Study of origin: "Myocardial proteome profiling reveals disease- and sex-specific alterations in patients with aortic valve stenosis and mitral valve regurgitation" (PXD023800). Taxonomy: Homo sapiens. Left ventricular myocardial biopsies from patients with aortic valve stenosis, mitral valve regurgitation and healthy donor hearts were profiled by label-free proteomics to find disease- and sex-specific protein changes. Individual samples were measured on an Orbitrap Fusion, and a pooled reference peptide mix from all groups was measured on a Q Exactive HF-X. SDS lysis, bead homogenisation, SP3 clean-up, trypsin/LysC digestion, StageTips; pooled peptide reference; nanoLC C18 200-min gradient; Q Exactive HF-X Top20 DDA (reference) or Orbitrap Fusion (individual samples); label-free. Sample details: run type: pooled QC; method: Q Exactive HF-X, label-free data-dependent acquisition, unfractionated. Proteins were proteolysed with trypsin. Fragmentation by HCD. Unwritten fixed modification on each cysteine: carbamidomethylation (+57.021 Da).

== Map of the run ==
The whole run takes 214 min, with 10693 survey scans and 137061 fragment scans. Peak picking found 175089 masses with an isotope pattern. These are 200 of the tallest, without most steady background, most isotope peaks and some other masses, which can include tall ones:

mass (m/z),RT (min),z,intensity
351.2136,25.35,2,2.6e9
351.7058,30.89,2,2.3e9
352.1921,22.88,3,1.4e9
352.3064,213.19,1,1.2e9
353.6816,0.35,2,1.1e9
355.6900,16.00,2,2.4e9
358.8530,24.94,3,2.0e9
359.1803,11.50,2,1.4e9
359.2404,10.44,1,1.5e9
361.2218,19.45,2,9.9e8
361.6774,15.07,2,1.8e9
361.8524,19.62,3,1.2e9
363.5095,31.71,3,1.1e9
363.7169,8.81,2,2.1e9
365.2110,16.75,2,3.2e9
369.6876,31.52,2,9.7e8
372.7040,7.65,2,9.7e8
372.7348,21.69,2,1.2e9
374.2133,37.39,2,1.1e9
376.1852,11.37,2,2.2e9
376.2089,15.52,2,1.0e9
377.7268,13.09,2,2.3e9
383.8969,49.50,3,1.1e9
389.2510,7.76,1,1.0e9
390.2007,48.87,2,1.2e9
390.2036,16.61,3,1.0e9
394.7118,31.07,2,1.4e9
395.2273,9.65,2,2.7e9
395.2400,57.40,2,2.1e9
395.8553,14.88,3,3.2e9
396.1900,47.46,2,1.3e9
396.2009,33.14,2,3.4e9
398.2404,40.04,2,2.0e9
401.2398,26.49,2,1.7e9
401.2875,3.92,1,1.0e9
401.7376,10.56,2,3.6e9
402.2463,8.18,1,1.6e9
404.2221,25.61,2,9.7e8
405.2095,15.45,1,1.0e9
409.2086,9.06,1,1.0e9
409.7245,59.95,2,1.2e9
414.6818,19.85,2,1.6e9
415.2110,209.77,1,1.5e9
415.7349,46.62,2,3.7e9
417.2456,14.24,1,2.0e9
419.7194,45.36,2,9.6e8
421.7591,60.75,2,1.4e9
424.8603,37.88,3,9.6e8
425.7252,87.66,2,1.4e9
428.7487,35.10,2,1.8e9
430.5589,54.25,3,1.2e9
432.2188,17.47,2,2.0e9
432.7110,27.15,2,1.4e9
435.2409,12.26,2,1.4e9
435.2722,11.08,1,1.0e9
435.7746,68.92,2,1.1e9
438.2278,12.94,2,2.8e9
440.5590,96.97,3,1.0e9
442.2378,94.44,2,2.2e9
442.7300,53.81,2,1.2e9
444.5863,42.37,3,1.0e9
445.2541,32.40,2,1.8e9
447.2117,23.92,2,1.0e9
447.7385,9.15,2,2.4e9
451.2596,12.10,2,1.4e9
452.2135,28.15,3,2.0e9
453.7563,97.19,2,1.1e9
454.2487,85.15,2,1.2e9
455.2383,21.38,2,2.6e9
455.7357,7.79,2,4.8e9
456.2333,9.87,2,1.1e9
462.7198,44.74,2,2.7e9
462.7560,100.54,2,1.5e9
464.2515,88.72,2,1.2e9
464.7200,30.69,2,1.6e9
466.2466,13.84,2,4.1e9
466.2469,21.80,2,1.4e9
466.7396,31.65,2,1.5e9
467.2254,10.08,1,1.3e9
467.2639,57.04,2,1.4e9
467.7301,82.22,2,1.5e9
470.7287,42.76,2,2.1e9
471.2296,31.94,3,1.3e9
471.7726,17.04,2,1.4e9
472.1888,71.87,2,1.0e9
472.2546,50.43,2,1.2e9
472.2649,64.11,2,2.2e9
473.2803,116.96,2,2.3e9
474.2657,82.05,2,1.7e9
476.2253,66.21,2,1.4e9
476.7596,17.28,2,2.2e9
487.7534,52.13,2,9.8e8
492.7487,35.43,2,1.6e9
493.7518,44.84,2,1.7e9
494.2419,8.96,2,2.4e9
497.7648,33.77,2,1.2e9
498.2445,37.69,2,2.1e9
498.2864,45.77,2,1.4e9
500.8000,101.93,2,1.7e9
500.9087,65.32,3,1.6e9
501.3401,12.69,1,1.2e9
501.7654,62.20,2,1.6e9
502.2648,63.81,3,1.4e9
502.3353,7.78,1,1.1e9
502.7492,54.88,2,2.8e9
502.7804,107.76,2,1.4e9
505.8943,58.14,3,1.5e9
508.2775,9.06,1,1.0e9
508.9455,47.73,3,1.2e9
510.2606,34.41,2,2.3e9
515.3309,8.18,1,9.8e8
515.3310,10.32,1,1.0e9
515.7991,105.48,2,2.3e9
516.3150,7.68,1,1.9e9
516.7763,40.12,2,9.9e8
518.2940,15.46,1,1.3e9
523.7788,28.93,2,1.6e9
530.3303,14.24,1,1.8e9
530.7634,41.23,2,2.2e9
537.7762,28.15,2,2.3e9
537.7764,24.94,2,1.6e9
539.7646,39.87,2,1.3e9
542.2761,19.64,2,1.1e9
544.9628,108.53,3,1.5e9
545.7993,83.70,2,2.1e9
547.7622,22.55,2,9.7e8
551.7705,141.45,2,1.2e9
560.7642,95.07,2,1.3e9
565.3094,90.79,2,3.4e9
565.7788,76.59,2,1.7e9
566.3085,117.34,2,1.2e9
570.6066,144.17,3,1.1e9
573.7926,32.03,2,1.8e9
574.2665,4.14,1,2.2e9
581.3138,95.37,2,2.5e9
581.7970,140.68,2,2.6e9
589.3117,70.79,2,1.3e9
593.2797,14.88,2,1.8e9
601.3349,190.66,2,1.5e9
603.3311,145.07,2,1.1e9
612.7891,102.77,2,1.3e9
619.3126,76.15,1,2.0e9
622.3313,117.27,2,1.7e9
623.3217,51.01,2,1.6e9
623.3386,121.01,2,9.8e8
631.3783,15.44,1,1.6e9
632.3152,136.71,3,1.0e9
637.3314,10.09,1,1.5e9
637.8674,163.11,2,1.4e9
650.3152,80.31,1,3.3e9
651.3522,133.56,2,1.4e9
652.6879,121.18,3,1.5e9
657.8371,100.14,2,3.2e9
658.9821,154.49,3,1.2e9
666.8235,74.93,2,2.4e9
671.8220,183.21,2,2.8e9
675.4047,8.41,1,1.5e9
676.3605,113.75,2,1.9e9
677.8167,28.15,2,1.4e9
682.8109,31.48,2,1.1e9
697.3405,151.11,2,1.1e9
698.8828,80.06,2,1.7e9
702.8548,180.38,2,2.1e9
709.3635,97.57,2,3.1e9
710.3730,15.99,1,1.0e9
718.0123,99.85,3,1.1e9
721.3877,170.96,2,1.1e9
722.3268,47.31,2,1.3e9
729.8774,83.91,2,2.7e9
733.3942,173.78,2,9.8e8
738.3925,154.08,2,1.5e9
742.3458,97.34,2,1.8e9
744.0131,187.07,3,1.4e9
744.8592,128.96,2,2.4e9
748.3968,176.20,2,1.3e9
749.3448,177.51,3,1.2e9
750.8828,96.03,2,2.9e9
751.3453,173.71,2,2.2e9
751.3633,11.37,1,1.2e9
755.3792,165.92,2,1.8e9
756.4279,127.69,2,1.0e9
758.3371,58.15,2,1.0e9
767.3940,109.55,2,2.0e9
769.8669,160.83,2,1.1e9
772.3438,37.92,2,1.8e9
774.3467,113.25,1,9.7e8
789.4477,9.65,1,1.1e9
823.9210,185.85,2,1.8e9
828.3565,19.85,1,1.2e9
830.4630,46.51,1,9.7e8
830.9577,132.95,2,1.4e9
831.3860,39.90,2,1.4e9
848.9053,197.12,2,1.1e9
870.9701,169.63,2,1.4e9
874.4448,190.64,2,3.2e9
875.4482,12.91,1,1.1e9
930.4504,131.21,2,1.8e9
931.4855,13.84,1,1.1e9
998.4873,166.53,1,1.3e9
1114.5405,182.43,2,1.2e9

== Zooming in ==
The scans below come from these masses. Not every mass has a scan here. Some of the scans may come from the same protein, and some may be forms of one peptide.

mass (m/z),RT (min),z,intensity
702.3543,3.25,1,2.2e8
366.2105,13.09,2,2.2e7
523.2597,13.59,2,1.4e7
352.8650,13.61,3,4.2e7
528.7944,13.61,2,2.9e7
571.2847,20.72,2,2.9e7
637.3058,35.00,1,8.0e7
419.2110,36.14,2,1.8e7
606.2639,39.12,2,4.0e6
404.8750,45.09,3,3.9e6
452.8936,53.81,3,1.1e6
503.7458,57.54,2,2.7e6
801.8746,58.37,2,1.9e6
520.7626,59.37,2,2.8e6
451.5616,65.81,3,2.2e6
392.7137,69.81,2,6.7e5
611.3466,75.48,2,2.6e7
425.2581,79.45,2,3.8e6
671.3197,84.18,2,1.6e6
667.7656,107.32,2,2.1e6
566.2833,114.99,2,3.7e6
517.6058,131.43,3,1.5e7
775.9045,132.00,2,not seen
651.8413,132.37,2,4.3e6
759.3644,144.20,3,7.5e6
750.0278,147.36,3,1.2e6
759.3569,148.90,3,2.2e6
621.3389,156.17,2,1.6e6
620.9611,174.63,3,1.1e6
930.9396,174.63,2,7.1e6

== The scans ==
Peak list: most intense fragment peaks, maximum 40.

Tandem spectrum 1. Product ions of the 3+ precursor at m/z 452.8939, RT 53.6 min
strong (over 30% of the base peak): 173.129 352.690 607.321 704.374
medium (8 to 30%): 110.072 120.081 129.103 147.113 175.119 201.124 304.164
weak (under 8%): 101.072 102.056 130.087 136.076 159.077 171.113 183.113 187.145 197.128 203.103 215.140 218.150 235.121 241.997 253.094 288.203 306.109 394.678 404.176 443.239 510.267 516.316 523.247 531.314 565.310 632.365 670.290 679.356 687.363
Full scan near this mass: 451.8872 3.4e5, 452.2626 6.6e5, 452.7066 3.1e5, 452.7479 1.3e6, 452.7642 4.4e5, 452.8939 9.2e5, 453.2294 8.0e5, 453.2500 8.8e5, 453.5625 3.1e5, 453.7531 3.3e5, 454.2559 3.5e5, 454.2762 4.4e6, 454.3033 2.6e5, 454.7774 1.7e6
Annotated peaks:
m/z 110.072: imm H
m/z 171.113: a2
m/z 175.119: y1
m/z 288.203: y2
m/z 523.247: y8++
m/z 565.310: y4
m/z 679.356: y5
Best candidate: TPLHNDNSW(kyn)IR, possible, 40%
From: LIM domain only protein 7 (LMO7, Q8WWI1), if the peptide is right

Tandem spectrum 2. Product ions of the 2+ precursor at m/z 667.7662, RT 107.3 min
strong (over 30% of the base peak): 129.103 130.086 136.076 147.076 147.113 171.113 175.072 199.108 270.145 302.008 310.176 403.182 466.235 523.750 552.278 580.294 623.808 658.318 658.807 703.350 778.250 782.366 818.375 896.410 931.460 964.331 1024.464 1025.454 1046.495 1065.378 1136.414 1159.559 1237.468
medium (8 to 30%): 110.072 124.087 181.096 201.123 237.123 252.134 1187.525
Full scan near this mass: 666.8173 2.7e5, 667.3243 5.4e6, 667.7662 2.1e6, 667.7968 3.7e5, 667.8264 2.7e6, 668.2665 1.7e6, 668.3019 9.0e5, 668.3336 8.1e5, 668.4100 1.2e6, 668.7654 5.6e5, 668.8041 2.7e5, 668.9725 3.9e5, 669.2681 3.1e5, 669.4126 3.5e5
Annotated peaks: no ion series assigned
Best candidate: unassigned

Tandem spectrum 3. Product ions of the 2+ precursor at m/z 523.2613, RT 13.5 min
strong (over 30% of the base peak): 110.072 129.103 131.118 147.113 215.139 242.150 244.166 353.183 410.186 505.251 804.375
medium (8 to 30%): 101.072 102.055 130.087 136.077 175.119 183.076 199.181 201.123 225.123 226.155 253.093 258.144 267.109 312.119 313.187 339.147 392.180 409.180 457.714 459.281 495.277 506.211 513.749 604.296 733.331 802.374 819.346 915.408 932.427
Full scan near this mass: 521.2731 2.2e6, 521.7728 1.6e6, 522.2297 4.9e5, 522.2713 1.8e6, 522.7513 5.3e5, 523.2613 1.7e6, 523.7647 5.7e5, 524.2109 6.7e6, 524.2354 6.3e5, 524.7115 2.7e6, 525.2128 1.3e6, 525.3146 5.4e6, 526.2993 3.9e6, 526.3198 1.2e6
Annotated peaks:
m/z 101.072: imm Q
m/z 102.055: imm E
m/z 129.103: y1-H2O
m/z 130.087: y1-NH3
m/z 147.113: y1
m/z 225.123: b2-NH3
m/z 242.150: b2
m/z 258.144: y2-NH3
m/z 313.187: b3
m/z 457.714: y8-H2O++
m/z 604.296: y5
m/z 733.331: y6
m/z 804.375: y7
m/z 915.408: y8-NH3
m/z 932.427: y8
Best candidate: LQAEAEEQK, confident, 99%
From: LIM domain only protein 7 (LMO7, Q8WWI1)

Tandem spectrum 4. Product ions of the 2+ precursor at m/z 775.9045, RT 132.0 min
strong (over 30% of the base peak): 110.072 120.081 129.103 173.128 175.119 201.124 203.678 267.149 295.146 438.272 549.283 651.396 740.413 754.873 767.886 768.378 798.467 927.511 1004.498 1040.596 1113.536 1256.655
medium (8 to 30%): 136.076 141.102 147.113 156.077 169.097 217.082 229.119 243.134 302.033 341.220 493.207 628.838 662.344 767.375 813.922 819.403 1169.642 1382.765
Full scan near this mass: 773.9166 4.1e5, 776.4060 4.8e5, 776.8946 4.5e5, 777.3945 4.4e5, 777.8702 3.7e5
Annotated peaks:
m/z 120.081: imm F
m/z 129.103: y1-H2O
m/z 147.113: y1
m/z 217.082: int(SE)
m/z 243.134: int(EL)
m/z 267.149: a2
m/z 295.146: b2
m/z 341.220: y3
m/z 438.272: y4
m/z 493.207: b4-H2O
m/z 628.838: y11++
m/z 651.396: y6
m/z 798.467: y7
m/z 927.511: y8
m/z 1040.596: y9
m/z 1113.536: b9
m/z 1169.642: y10
m/z 1256.655: y11
Best candidate: FFSELEFGRPPPK, confident, 99%
From: Isoform 2 of Sorbin and SH3 domain-containing protein 2 (SORBS2, O94875-2)

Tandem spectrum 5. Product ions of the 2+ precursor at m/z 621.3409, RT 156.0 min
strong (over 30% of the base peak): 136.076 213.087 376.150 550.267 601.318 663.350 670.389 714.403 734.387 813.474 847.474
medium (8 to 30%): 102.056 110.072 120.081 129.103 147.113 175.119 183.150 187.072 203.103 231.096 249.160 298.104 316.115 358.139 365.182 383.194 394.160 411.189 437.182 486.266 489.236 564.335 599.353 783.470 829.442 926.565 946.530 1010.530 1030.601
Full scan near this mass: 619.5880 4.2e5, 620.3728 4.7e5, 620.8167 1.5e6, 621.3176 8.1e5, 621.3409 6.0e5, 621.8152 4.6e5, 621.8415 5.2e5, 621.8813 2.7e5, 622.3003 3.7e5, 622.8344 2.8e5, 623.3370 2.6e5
Annotated peaks:
m/z 102.056: a1
m/z 129.103: y1-H2O
m/z 147.113: y1
m/z 187.072: b2
m/z 298.104: b3-H2O
m/z 316.115: b3
m/z 411.189: b4-H2O
m/z 601.318: y5
m/z 714.403: y6
m/z 813.474: y7
m/z 926.565: y8
Best candidate: EGELVLPDLEK, probable, 90%
From: LIM domain only protein 7 (LMO7, Q8WWI1)
Probably co-isolated: ETYLAILM(ox)DR (2+), giving y1 175.119, b2 231.096, b3 394.160, y3 437.182, y4 550.267, y5 663.350, y6 734.387, y7 847.474, y8 1010.530

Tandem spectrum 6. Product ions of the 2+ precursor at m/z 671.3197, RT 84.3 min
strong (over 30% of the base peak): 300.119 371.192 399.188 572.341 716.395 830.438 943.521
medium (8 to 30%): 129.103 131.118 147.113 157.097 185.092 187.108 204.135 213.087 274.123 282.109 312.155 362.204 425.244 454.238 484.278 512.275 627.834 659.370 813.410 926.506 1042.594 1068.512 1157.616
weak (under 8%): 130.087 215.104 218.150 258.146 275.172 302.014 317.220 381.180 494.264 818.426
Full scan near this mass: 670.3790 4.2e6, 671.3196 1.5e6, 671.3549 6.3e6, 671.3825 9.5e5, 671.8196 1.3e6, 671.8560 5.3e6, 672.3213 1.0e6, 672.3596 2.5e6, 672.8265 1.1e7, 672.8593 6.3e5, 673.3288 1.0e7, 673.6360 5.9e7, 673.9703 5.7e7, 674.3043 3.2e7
Annotated peaks:
m/z 129.103: y1-H2O
m/z 130.087: y1-NH3
m/z 147.113: y1
m/z 187.108: y2-NH3
m/z 204.135: y2
m/z 274.123: b2
m/z 317.220: y3
m/z 818.426: y7
m/z 1068.512: y9
Best candidate: ICSYCNNILGK, probable, 90%
From: LIM domain only protein 7 (LMO7, Q8WWI1)
Probably co-isolated: SPDVINGSPISQK (2+), giving b2 185.092, y2 275.172, b3 300.119, y3 362.204, b4 399.188, b5 512.275, y5 572.341, y6 659.370, y7 716.395, y8 830.438, y9 943.521, y10 1042.594, y11 1157.616

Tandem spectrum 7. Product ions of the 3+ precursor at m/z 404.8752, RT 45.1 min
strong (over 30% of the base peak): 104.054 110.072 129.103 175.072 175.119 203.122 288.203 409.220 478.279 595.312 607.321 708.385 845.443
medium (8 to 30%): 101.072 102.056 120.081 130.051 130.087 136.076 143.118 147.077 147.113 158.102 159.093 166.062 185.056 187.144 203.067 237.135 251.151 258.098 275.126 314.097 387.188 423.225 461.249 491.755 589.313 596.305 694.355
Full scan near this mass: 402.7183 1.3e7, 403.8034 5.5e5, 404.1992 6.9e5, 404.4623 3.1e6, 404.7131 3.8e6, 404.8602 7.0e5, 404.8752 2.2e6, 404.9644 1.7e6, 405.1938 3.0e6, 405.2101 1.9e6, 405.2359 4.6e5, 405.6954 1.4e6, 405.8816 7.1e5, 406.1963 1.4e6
Annotated peaks:
m/z 104.054: imm M
m/z 110.072: imm H
m/z 136.076: imm Y
m/z 159.093: imm W
m/z 175.119: y1
m/z 203.122: a2
m/z 409.220: y3
m/z 423.225: y6++
m/z 491.755: y7++
m/z 708.385: y5
m/z 845.443: y6
Best candidate: MVHHLWAYR, confident, 99%
From: Protein NipSnap homolog 2 (NIPSNAP2, O75323)

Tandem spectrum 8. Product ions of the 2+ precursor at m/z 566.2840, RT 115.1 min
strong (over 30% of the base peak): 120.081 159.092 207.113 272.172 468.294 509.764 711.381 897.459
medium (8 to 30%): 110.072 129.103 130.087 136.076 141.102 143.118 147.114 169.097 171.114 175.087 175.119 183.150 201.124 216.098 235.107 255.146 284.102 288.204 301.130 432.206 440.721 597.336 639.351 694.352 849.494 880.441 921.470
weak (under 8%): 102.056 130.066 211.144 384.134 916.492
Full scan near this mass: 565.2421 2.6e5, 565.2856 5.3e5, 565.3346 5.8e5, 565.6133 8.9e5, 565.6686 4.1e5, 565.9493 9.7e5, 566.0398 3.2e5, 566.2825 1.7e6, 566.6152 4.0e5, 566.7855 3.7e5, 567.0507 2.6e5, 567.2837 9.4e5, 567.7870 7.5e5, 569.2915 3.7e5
Annotated peaks:
m/z 102.056: imm E
m/z 120.081: imm F
m/z 159.092: imm W
m/z 175.119: y1
m/z 207.113: a2
m/z 235.107: b2
m/z 255.146: y2-NH3
m/z 272.172: y2
m/z 301.130: int(WN)
m/z 440.721: y7-NH3++
m/z 468.294: y4
m/z 597.336: y5
m/z 694.352: y6-NH3
m/z 711.381: y6
m/z 897.459: y7
Best candidate: SFWNEPVPR, confident, 99%
From: Protein NipSnap homolog 2 (NIPSNAP2, O75323)

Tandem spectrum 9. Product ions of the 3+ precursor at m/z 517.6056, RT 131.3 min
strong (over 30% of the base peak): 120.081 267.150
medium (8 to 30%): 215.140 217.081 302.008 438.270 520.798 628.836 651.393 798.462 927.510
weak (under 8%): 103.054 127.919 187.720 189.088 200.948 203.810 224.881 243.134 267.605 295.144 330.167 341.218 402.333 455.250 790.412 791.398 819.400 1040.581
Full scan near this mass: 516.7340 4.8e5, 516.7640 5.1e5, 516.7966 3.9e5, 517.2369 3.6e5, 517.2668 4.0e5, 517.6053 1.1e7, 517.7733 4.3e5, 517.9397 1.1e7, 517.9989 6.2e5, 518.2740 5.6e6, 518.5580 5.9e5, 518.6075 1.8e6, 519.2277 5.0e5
The same neutral mass as scan 4, at another charge. Shared peaks include that scan's b2, y3, y4, y6, y7, y8, y9 and y11++.
Annotated peaks:
m/z 120.081: imm F
m/z 189.088: int(SE-CO)
m/z 215.140: int(EL-CO)
m/z 217.081: int(SE)
m/z 243.134: int(EL)
m/z 267.150: a2
m/z 295.144: b2
m/z 330.167: int(SEL)
m/z 341.218: y3
m/z 438.270: y4
m/z 455.250: y8-H2O++
m/z 520.798: y9++
m/z 628.836: y11++
m/z 651.393: y6
m/z 798.462: y7
m/z 927.510: y8
m/z 1040.581: y9
Best candidate: FFSELEFGRPPPK, confident, 99%
From: Isoform 2 of Sorbin and SH3 domain-containing protein 2 (SORBS2, O94875-2)

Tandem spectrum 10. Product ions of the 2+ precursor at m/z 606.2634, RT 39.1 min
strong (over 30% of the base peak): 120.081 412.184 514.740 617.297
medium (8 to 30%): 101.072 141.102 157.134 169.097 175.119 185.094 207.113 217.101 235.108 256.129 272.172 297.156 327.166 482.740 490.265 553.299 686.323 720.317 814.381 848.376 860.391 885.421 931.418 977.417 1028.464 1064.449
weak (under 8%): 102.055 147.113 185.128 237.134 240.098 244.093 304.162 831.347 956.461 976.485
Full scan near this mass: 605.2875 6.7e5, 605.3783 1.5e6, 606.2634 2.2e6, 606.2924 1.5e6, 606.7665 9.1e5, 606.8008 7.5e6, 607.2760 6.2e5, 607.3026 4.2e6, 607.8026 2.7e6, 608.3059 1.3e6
Annotated peaks:
m/z 101.072: imm Q
m/z 102.055: imm E
m/z 120.081: imm F
m/z 175.119: y1
m/z 207.113: a2
m/z 235.108: b2
m/z 304.162: y2
m/z 490.265: y4
m/z 720.317: y6
m/z 831.347: y7-NH3
m/z 848.376: y7
m/z 977.417: y8
m/z 1064.449: y9
Best candidate: FSEQDDSVER, confident, 99%
From: LIM domain only protein 7 (LMO7, Q8WWI1)

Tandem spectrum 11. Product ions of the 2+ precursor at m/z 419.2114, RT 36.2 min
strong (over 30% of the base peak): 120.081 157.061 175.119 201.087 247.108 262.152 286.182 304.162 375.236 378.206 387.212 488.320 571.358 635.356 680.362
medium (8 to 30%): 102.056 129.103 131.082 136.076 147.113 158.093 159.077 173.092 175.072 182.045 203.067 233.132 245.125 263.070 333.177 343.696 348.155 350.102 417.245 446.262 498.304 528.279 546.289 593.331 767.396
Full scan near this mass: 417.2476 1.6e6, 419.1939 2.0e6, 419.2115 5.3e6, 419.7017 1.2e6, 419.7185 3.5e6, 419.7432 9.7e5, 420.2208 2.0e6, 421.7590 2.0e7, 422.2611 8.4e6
Annotated peaks:
m/z 158.093: y1-NH3
m/z 175.072: a2
m/z 175.119: y1
m/z 203.067: b2
m/z 245.125: y2-NH3
m/z 262.152: y2
m/z 350.102: b3
m/z 375.236: y3
m/z 387.212: prec-CH4SO++
m/z 488.320: y4
m/z 571.358: y5-CH4SO
m/z 635.356: y5
Best candidate: SDM(ox)LLSR, confident, 99%
From: Protein NipSnap homolog 2 (NIPSNAP2, O75323)

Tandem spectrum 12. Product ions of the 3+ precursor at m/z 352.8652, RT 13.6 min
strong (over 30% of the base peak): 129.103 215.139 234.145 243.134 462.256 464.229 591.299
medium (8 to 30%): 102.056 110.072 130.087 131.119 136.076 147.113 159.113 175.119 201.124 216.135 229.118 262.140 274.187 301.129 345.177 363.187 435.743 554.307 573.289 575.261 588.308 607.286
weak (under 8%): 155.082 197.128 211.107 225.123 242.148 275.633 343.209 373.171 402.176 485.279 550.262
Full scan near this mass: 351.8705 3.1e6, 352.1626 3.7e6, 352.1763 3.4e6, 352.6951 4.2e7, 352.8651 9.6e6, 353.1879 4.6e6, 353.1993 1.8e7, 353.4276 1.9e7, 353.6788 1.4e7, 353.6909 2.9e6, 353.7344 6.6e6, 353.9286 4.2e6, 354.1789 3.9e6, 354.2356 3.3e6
Annotated peaks:
m/z 129.103: y1-H2O
m/z 130.087: y1-NH3
m/z 147.113: y1
m/z 159.113: a2
m/z 262.140: y2
m/z 343.209: b3
m/z 373.171: y3-NH3
m/z 435.743: y7++
m/z 485.279: y8++
m/z 554.307: b5
Best candidate: SVRPNLQDK, probable, 90%
From: Isoform 2 of Sorbin and SH3 domain-containing protein 2 (SORBS2, O94875-2) (or a close relative)

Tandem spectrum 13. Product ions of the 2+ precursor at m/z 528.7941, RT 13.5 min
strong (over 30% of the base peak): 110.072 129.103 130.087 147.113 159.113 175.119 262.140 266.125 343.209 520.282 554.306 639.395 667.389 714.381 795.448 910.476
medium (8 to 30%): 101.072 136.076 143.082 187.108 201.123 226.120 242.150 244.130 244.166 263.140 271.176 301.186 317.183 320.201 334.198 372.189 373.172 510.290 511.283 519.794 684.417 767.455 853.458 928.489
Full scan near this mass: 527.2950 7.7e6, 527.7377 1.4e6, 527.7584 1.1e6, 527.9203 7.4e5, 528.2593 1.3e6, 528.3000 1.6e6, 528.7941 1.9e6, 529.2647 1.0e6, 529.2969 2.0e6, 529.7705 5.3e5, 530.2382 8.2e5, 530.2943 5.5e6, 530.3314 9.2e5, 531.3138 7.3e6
The same neutral mass as scan 12, at another charge and at about the same time. The peaks in common include that scan's b3, b5, y1 and y2.
Annotated peaks:
m/z 101.072: imm Q
m/z 129.103: y1-H2O
m/z 130.087: y1-NH3
m/z 147.113: y1
m/z 159.113: a2
m/z 187.108: b2
m/z 242.150: int(LQ)
m/z 244.130: y2-H2O
m/z 262.140: y2
m/z 334.198: b6++
m/z 343.209: b3
m/z 372.189: y3-H2O
m/z 373.172: y3-NH3
m/z 519.794: prec-H2O++
m/z 520.282: prec-NH3++
m/z 554.306: b5
m/z 639.395: a6
m/z 667.389: b6
m/z 714.381: y6
m/z 767.455: a7
m/z 795.448: b7
m/z 853.458: y7-NH3
m/z 910.476: b8
Best candidate: SVRPNLQDK, confident, 99%
From: Isoform 2 of Sorbin and SH3 domain-containing protein 2 (SORBS2, O94875-2) (or a close relative)

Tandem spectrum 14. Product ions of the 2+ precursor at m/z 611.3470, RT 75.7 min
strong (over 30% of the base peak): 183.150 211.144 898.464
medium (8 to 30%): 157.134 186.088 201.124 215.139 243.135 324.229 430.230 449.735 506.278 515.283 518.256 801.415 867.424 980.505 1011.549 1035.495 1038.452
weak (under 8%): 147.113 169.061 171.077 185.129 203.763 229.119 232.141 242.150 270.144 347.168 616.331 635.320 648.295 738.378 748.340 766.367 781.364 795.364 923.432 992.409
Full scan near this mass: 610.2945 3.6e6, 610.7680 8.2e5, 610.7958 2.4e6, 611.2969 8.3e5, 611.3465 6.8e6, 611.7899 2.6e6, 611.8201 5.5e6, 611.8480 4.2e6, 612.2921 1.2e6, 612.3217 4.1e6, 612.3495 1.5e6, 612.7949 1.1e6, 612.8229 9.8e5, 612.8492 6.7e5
Annotated peaks:
m/z 147.113: y1
m/z 183.150: a2
m/z 186.088: int(GQ)
m/z 201.124: y2-NH3
m/z 211.144: b2
m/z 324.229: b3
m/z 449.735: y9++
m/z 506.278: y10++
m/z 515.283: y5
m/z 616.331: y6
m/z 801.415: y8
m/z 898.464: y9
m/z 1011.549: y10
Best candidate: PLLPGQTPEAAK, confident, 99%
From: Protein NDRG2 (NDRG2, Q9UN36)

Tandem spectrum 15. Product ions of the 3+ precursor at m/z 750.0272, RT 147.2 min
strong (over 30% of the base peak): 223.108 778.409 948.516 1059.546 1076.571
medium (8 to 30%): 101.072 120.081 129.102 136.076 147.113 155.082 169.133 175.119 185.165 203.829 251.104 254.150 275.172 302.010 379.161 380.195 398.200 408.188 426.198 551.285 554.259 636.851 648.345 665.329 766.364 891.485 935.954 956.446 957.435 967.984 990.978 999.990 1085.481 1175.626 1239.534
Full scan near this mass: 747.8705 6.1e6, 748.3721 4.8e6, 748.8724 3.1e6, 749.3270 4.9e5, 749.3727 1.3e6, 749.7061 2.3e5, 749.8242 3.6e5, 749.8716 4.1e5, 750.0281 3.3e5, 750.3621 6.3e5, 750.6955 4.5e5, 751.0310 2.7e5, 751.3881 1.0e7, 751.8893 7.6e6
Annotated peaks:
m/z 101.072: imm Q
m/z 136.076: imm Y
m/z 175.119: y1
m/z 223.108: a2
m/z 251.104: b2
m/z 379.161: b3
m/z 648.345: b5
m/z 766.364: y6
m/z 956.446: y7
m/z 990.978: y16-NH3++
m/z 1085.481: y8
Best candidate: SYQLRP(ox)GTMIEW(kyn)GNYWAR, unlikely, 25%; alternatively SYQLRPGTM(ox)IEW(kyn)GNYWAR, unlikely, 15%
The site of the modification is ambiguous.
From: Protein NipSnap homolog 2 (NIPSNAP2, O75323), if the peptide is right

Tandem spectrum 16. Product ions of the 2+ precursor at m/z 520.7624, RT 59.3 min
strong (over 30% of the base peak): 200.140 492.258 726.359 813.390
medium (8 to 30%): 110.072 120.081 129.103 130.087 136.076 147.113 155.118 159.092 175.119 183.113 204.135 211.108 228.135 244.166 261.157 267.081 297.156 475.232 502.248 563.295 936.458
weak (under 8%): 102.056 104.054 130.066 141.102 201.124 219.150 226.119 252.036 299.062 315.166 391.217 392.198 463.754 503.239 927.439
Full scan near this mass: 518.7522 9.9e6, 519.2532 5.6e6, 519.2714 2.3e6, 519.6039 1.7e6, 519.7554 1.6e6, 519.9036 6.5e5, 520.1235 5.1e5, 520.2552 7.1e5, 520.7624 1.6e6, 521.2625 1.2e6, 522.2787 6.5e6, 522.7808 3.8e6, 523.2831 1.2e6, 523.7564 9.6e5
Annotated peaks:
m/z 136.076: imm Y
m/z 175.119: y1
m/z 183.113: int(LS-H2O)
m/z 200.140: a2
m/z 201.124: int(LS)
m/z 211.108: b2-NH3
m/z 226.119: int(APG)
m/z 228.135: b2
m/z 297.156: b3-H2O
m/z 315.166: b3
m/z 475.232: y4-NH3
m/z 492.258: y4
m/z 563.295: y5
m/z 726.359: y6
m/z 813.390: y7
Best candidate: NLSYAPGYR, confident, 99%
From: LIM domain only protein 7 (LMO7, Q8WWI1)

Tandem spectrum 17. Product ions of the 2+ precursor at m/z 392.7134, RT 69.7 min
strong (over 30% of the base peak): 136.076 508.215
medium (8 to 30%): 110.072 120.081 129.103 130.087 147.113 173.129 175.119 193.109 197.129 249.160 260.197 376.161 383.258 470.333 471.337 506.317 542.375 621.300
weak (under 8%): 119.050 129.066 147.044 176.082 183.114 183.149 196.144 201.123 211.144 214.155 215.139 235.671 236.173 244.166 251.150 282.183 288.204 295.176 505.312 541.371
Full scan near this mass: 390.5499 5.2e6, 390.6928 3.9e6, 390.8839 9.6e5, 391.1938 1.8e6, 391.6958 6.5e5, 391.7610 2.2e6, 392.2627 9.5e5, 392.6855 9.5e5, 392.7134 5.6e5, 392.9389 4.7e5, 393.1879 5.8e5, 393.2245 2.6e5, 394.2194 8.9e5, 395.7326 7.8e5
Annotated peaks: no ion series assigned
Best candidate: unknown

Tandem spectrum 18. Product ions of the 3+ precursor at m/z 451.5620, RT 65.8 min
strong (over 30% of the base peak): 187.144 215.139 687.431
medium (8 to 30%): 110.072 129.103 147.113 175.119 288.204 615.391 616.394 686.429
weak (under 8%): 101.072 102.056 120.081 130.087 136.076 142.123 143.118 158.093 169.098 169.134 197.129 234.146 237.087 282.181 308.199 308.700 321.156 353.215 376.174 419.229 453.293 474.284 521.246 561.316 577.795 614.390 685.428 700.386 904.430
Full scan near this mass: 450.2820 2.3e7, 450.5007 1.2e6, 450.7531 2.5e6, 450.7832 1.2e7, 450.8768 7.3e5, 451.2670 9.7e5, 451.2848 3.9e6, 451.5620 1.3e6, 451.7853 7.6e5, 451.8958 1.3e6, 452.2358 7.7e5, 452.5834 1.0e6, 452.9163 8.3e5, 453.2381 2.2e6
Annotated peaks:
m/z 110.072: imm H
m/z 158.093: y1-NH3
m/z 175.119: y1
m/z 288.204: y2
m/z 474.284: y3
m/z 521.246: y8++
m/z 561.316: y4
m/z 577.795: y9++
m/z 904.430: y7
Best candidate: TPLHNDNSWIR, confident, 99%
From: LIM domain only protein 7 (LMO7, Q8WWI1)

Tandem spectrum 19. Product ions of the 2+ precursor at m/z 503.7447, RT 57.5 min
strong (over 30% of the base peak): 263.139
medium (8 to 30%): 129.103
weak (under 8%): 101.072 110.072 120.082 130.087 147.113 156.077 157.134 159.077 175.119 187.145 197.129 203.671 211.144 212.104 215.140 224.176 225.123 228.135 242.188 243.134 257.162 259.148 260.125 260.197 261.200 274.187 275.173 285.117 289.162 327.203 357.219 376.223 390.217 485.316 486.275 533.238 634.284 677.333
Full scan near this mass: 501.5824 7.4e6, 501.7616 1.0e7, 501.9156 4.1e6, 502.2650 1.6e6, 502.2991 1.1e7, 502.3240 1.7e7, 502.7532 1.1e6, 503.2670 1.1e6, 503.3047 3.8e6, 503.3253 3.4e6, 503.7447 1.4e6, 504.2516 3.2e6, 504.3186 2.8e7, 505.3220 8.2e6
Annotated peaks:
m/z 110.072: imm H
m/z 120.082: imm F
m/z 156.077: y1
m/z 159.077: b2
m/z 260.125: b3
m/z 285.117: y2
m/z 533.238: y4
m/z 634.284: y5
Best candidate: TGTITTFEH, probable, 85%
From: Elongation factor 2 (EEF2, P13639)

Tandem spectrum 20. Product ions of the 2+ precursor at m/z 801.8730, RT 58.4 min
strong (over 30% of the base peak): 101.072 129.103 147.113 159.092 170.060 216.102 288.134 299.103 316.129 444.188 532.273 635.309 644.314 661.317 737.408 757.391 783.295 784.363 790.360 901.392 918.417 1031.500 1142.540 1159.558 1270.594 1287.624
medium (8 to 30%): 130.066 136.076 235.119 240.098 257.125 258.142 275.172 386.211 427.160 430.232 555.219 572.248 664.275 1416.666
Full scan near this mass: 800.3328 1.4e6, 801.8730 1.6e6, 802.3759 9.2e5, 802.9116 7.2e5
Annotated peaks:
m/z 101.072: imm Q
m/z 129.103: y1-H2O
m/z 147.113: y1
m/z 159.092: imm W
m/z 257.125: int(QQ)
m/z 258.142: y2-NH3
m/z 275.172: y2
m/z 288.134: a2
m/z 316.129: b2
m/z 427.160: b3-NH3
m/z 444.188: b3
m/z 532.273: y4
m/z 555.219: b4-NH3
m/z 572.248: b4
m/z 635.309: y10-H2O++
m/z 644.314: y10++
m/z 661.317: y5
m/z 790.360: y6
m/z 901.392: y7-NH3
m/z 918.417: y7
m/z 1031.500: y8
m/z 1142.540: y9-NH3
m/z 1159.558: y9
m/z 1270.594: y10-NH3
m/z 1287.624: y10
m/z 1416.666: y11
Best candidate: WEQQLQEEQEQK, confident, 99%
From: LIM domain only protein 7 (LMO7, Q8WWI1)

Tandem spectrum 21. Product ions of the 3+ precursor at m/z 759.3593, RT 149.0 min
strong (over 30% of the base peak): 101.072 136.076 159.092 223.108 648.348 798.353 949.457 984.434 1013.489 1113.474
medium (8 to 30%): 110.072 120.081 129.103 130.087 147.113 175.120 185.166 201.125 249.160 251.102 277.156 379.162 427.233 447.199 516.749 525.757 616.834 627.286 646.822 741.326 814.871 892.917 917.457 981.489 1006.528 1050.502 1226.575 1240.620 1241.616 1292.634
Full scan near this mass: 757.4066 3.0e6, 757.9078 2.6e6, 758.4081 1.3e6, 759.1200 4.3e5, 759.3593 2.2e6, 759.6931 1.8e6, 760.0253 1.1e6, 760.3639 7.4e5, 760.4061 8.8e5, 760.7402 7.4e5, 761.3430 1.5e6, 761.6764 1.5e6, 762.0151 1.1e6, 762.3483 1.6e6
Annotated peaks:
m/z 101.072: imm Q
m/z 136.076: imm Y
m/z 159.092: imm W
m/z 175.120: y1
m/z 223.108: a2
m/z 251.102: b2
m/z 379.162: b3
m/z 447.199: y3-NH3
m/z 516.749: b9-H2O++
m/z 525.757: b9++
m/z 627.286: y4
m/z 646.822: b11++
m/z 648.348: b5
m/z 741.326: y5
m/z 798.353: y6
m/z 814.871: y13++
m/z 892.917: y14++
m/z 949.457: y15++
m/z 984.434: y7
m/z 1013.489: y16++
m/z 1050.502: b9
m/z 1113.474: y8
m/z 1226.575: y9
m/z 1292.634: b11
Best candidate: SYQLRP(ox)GTMIEWGNYW(diox)AR, possible, 60%; alternatively SYQLRPGTM(ox)IEWGNYW(diox)AR, unlikely, 25%
The site of the modification is ambiguous.
From: Protein NipSnap homolog 2 (NIPSNAP2, O75323)

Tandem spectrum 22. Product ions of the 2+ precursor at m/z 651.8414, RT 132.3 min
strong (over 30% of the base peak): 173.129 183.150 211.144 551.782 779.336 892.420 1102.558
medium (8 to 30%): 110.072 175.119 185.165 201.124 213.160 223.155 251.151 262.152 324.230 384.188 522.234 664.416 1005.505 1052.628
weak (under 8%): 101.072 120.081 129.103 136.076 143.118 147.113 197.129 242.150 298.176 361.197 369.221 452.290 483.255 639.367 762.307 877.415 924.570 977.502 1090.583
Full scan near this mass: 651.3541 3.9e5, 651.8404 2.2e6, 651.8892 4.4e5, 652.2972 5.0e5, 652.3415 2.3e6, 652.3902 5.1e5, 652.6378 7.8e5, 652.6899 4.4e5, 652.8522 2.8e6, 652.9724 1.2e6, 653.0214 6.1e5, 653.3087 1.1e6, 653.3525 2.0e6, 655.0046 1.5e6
Annotated peaks:
m/z 101.072: imm Q
m/z 173.129: a2
m/z 175.119: y1
m/z 183.150: int(PL-CO)
m/z 197.129: int(VP)
m/z 201.124: b2
m/z 211.144: int(PL)
m/z 242.150: int(IQ)
m/z 262.152: y2
m/z 298.176: b3
m/z 324.230: int(PLI)
m/z 452.290: int(PLIQ)
m/z 522.234: y4
m/z 551.782: y9++
m/z 762.307: y6-NH3
m/z 779.336: y6
m/z 892.420: y7
m/z 1005.505: y8
m/z 1102.558: y9
Best candidate: TVPLIQEMESR, confident, 99%
From: Protein NipSnap homolog 2 (NIPSNAP2, O75323)

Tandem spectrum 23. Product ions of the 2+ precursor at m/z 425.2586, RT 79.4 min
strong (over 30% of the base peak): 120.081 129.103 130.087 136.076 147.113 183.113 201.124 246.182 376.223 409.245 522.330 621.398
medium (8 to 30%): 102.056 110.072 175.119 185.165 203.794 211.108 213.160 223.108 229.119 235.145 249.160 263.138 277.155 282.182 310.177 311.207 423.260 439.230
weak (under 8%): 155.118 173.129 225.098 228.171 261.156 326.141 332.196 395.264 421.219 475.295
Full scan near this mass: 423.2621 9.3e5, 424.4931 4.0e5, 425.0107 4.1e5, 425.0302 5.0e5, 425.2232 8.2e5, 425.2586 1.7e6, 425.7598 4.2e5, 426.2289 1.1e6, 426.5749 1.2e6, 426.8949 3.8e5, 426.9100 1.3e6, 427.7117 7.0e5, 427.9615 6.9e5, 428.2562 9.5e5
Annotated peaks:
m/z 102.056: a1
m/z 129.103: y1-H2O
m/z 130.087: y1-NH3
m/z 136.076: imm Y
m/z 147.113: y1
m/z 185.165: int(VL-CO)
m/z 201.124: a2
m/z 211.108: b2-H2O
m/z 213.160: int(VL)
m/z 228.171: y2-H2O
m/z 229.119: b2
m/z 235.145: int(YV-CO)
m/z 246.182: y2
m/z 249.160: int(LY-CO)
m/z 263.138: int(YV)
m/z 277.155: int(LY)
m/z 310.177: b3-H2O
m/z 376.223: int(VLY)
m/z 409.245: y3
m/z 423.260: b4-H2O
m/z 475.295: int(VVLY)
m/z 522.330: y4
m/z 621.398: y5
Best candidate: EVVLYVK, confident, 99%
From: eIF5-mimic protein 1 (BZW2, Q9Y6E2)

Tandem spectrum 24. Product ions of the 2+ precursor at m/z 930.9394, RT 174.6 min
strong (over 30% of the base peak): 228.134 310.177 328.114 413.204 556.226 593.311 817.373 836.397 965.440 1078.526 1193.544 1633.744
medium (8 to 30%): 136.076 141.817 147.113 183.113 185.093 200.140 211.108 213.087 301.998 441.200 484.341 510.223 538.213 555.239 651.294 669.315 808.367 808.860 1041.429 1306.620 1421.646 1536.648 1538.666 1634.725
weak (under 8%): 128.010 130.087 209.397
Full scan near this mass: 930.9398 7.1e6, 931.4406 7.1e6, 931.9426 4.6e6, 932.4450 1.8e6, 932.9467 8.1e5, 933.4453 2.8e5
Annotated peaks:
m/z 130.087: y1-NH3
m/z 136.076: imm Y
m/z 147.113: y1
m/z 185.093: int(PD-CO)
m/z 200.140: a2
m/z 211.108: b2-NH3
m/z 213.087: int(PD)
m/z 228.134: b2
m/z 310.177: y2
m/z 328.114: int(PDD)
m/z 441.200: int(PDDI)
m/z 538.213: b5-NH3
m/z 555.239: b5
m/z 556.226: int(PDDID)
m/z 593.311: y4
m/z 651.294: b6-NH3
m/z 808.367: y13-H2O++
m/z 808.860: y13-NH3++
m/z 817.373: y13++
m/z 836.397: y6
m/z 965.440: y7
m/z 1078.526: y8
m/z 1193.544: y9
m/z 1306.620: y10
m/z 1421.646: y11
m/z 1633.744: y13
Best candidate: INPDDIDLENEPWYK, confident, 99%
From: Isoform 2 of Sorbin and SH3 domain-containing protein 2 (SORBS2, O94875-2)

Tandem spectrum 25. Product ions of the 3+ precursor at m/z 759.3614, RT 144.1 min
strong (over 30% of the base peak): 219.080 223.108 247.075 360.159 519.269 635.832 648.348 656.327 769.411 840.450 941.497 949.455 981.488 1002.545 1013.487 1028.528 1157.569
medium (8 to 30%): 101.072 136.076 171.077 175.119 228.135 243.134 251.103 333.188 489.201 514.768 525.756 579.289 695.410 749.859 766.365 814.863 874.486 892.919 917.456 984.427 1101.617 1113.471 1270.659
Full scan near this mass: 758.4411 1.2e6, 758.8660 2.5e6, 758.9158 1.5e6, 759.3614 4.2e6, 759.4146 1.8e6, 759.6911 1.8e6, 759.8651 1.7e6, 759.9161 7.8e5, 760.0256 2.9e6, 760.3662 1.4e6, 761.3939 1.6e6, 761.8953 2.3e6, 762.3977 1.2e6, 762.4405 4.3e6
Annotated peaks:
m/z 101.072: imm Q
m/z 136.076: imm Y
m/z 175.119: y1
m/z 223.108: a2
m/z 251.103: b2
m/z 525.756: b9++
m/z 648.348: b5
m/z 766.365: y6
m/z 814.863: y13++
m/z 892.919: y14++
m/z 917.456: y15-CH4SO++
m/z 949.455: y15++
m/z 981.488: y16-CH4SO++
m/z 984.427: y7
m/z 1013.487: y16++
m/z 1113.471: y8
Best candidate: SYQLRPGTM(ox)IEW(diox)GNYWAR, possible, 45%; alternatively SYQLRP(ox)GTMIEW(diox)GNYWAR, possible, 40%
The site of the modification is ambiguous.
From: Protein NipSnap homolog 2 (NIPSNAP2, O75323)

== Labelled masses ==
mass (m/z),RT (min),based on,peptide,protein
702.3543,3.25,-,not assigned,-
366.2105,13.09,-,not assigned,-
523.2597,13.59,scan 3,LQAEAEEQK,LMO7
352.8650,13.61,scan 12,SVRPNLQDK,SORBS2 (or a close relative)
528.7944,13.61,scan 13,SVRPNLQDK,SORBS2 (or a close relative)
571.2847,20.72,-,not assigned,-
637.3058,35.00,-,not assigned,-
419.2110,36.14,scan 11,SDM(ox)LLSR,NIPSNAP2
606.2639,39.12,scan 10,FSEQDDSVER,LMO7
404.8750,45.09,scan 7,MVHHLWAYR,NIPSNAP2
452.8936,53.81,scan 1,TPLHNDNSW(kyn)IR (only a guess),"LMO7, if the peptide is right"
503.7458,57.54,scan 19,TGTITTFEH,EEF2
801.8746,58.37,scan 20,WEQQLQEEQEQK,LMO7
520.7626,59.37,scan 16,NLSYAPGYR,LMO7
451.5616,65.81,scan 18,TPLHNDNSWIR,LMO7
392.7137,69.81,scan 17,not assigned,-
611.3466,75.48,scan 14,PLLPGQTPEAAK,NDRG2
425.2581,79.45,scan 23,EVVLYVK,BZW2
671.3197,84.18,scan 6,ICSYCNNILGK,LMO7
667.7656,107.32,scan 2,not assigned,-
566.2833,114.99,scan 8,SFWNEPVPR,NIPSNAP2
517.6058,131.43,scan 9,FFSELEFGRPPPK,SORBS2
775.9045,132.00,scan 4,FFSELEFGRPPPK,SORBS2
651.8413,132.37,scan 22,TVPLIQEMESR,NIPSNAP2
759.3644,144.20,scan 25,SYQLRPGTM(ox)IEW(diox)GNYWAR (site uncertain),NIPSNAP2
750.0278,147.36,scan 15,SYQLRP(ox)GTMIEW(kyn)GNYWAR (only a guess),"NIPSNAP2, if the peptide is right"
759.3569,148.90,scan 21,SYQLRP(ox)GTMIEWGNYW(diox)AR (site uncertain),NIPSNAP2
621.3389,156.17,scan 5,EGELVLPDLEK,LMO7
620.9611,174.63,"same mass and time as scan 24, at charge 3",INPDDIDLENEPWYK,SORBS2
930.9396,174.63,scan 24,INPDDIDLENEPWYK,SORBS2

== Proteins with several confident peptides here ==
- Scans 3, 5, 6, 10, 16, 18 and 20: 7 peptides of LIM domain only protein 7 (LMO7, Q8WWI1). These scans cover residues 489-497, 539-548, 556-566, 1350-1361, 1363-1371, 1478-1488 and 1613-1623 of its 1683 residues. Scan 1 may belong here too.
- Scans 4, 9, 12, 13 and 24: 3 peptides of Isoform 2 of Sorbin and SH3 domain-containing protein 2 (SORBS2, O94875-2). These scans cover residues 18-26 and 278-305 of its 666 residues. 1 of the peptides could also come from a close relative.
- Scans 7, 8, 11, 21, 22 and 25: 5 peptides of Protein NipSnap homolog 2 (NIPSNAP2, O75323). These scans cover residues 158-164, 173-181, 191-208, 232-240 and 265-275 of its 286 residues. Scan 15 may belong here too.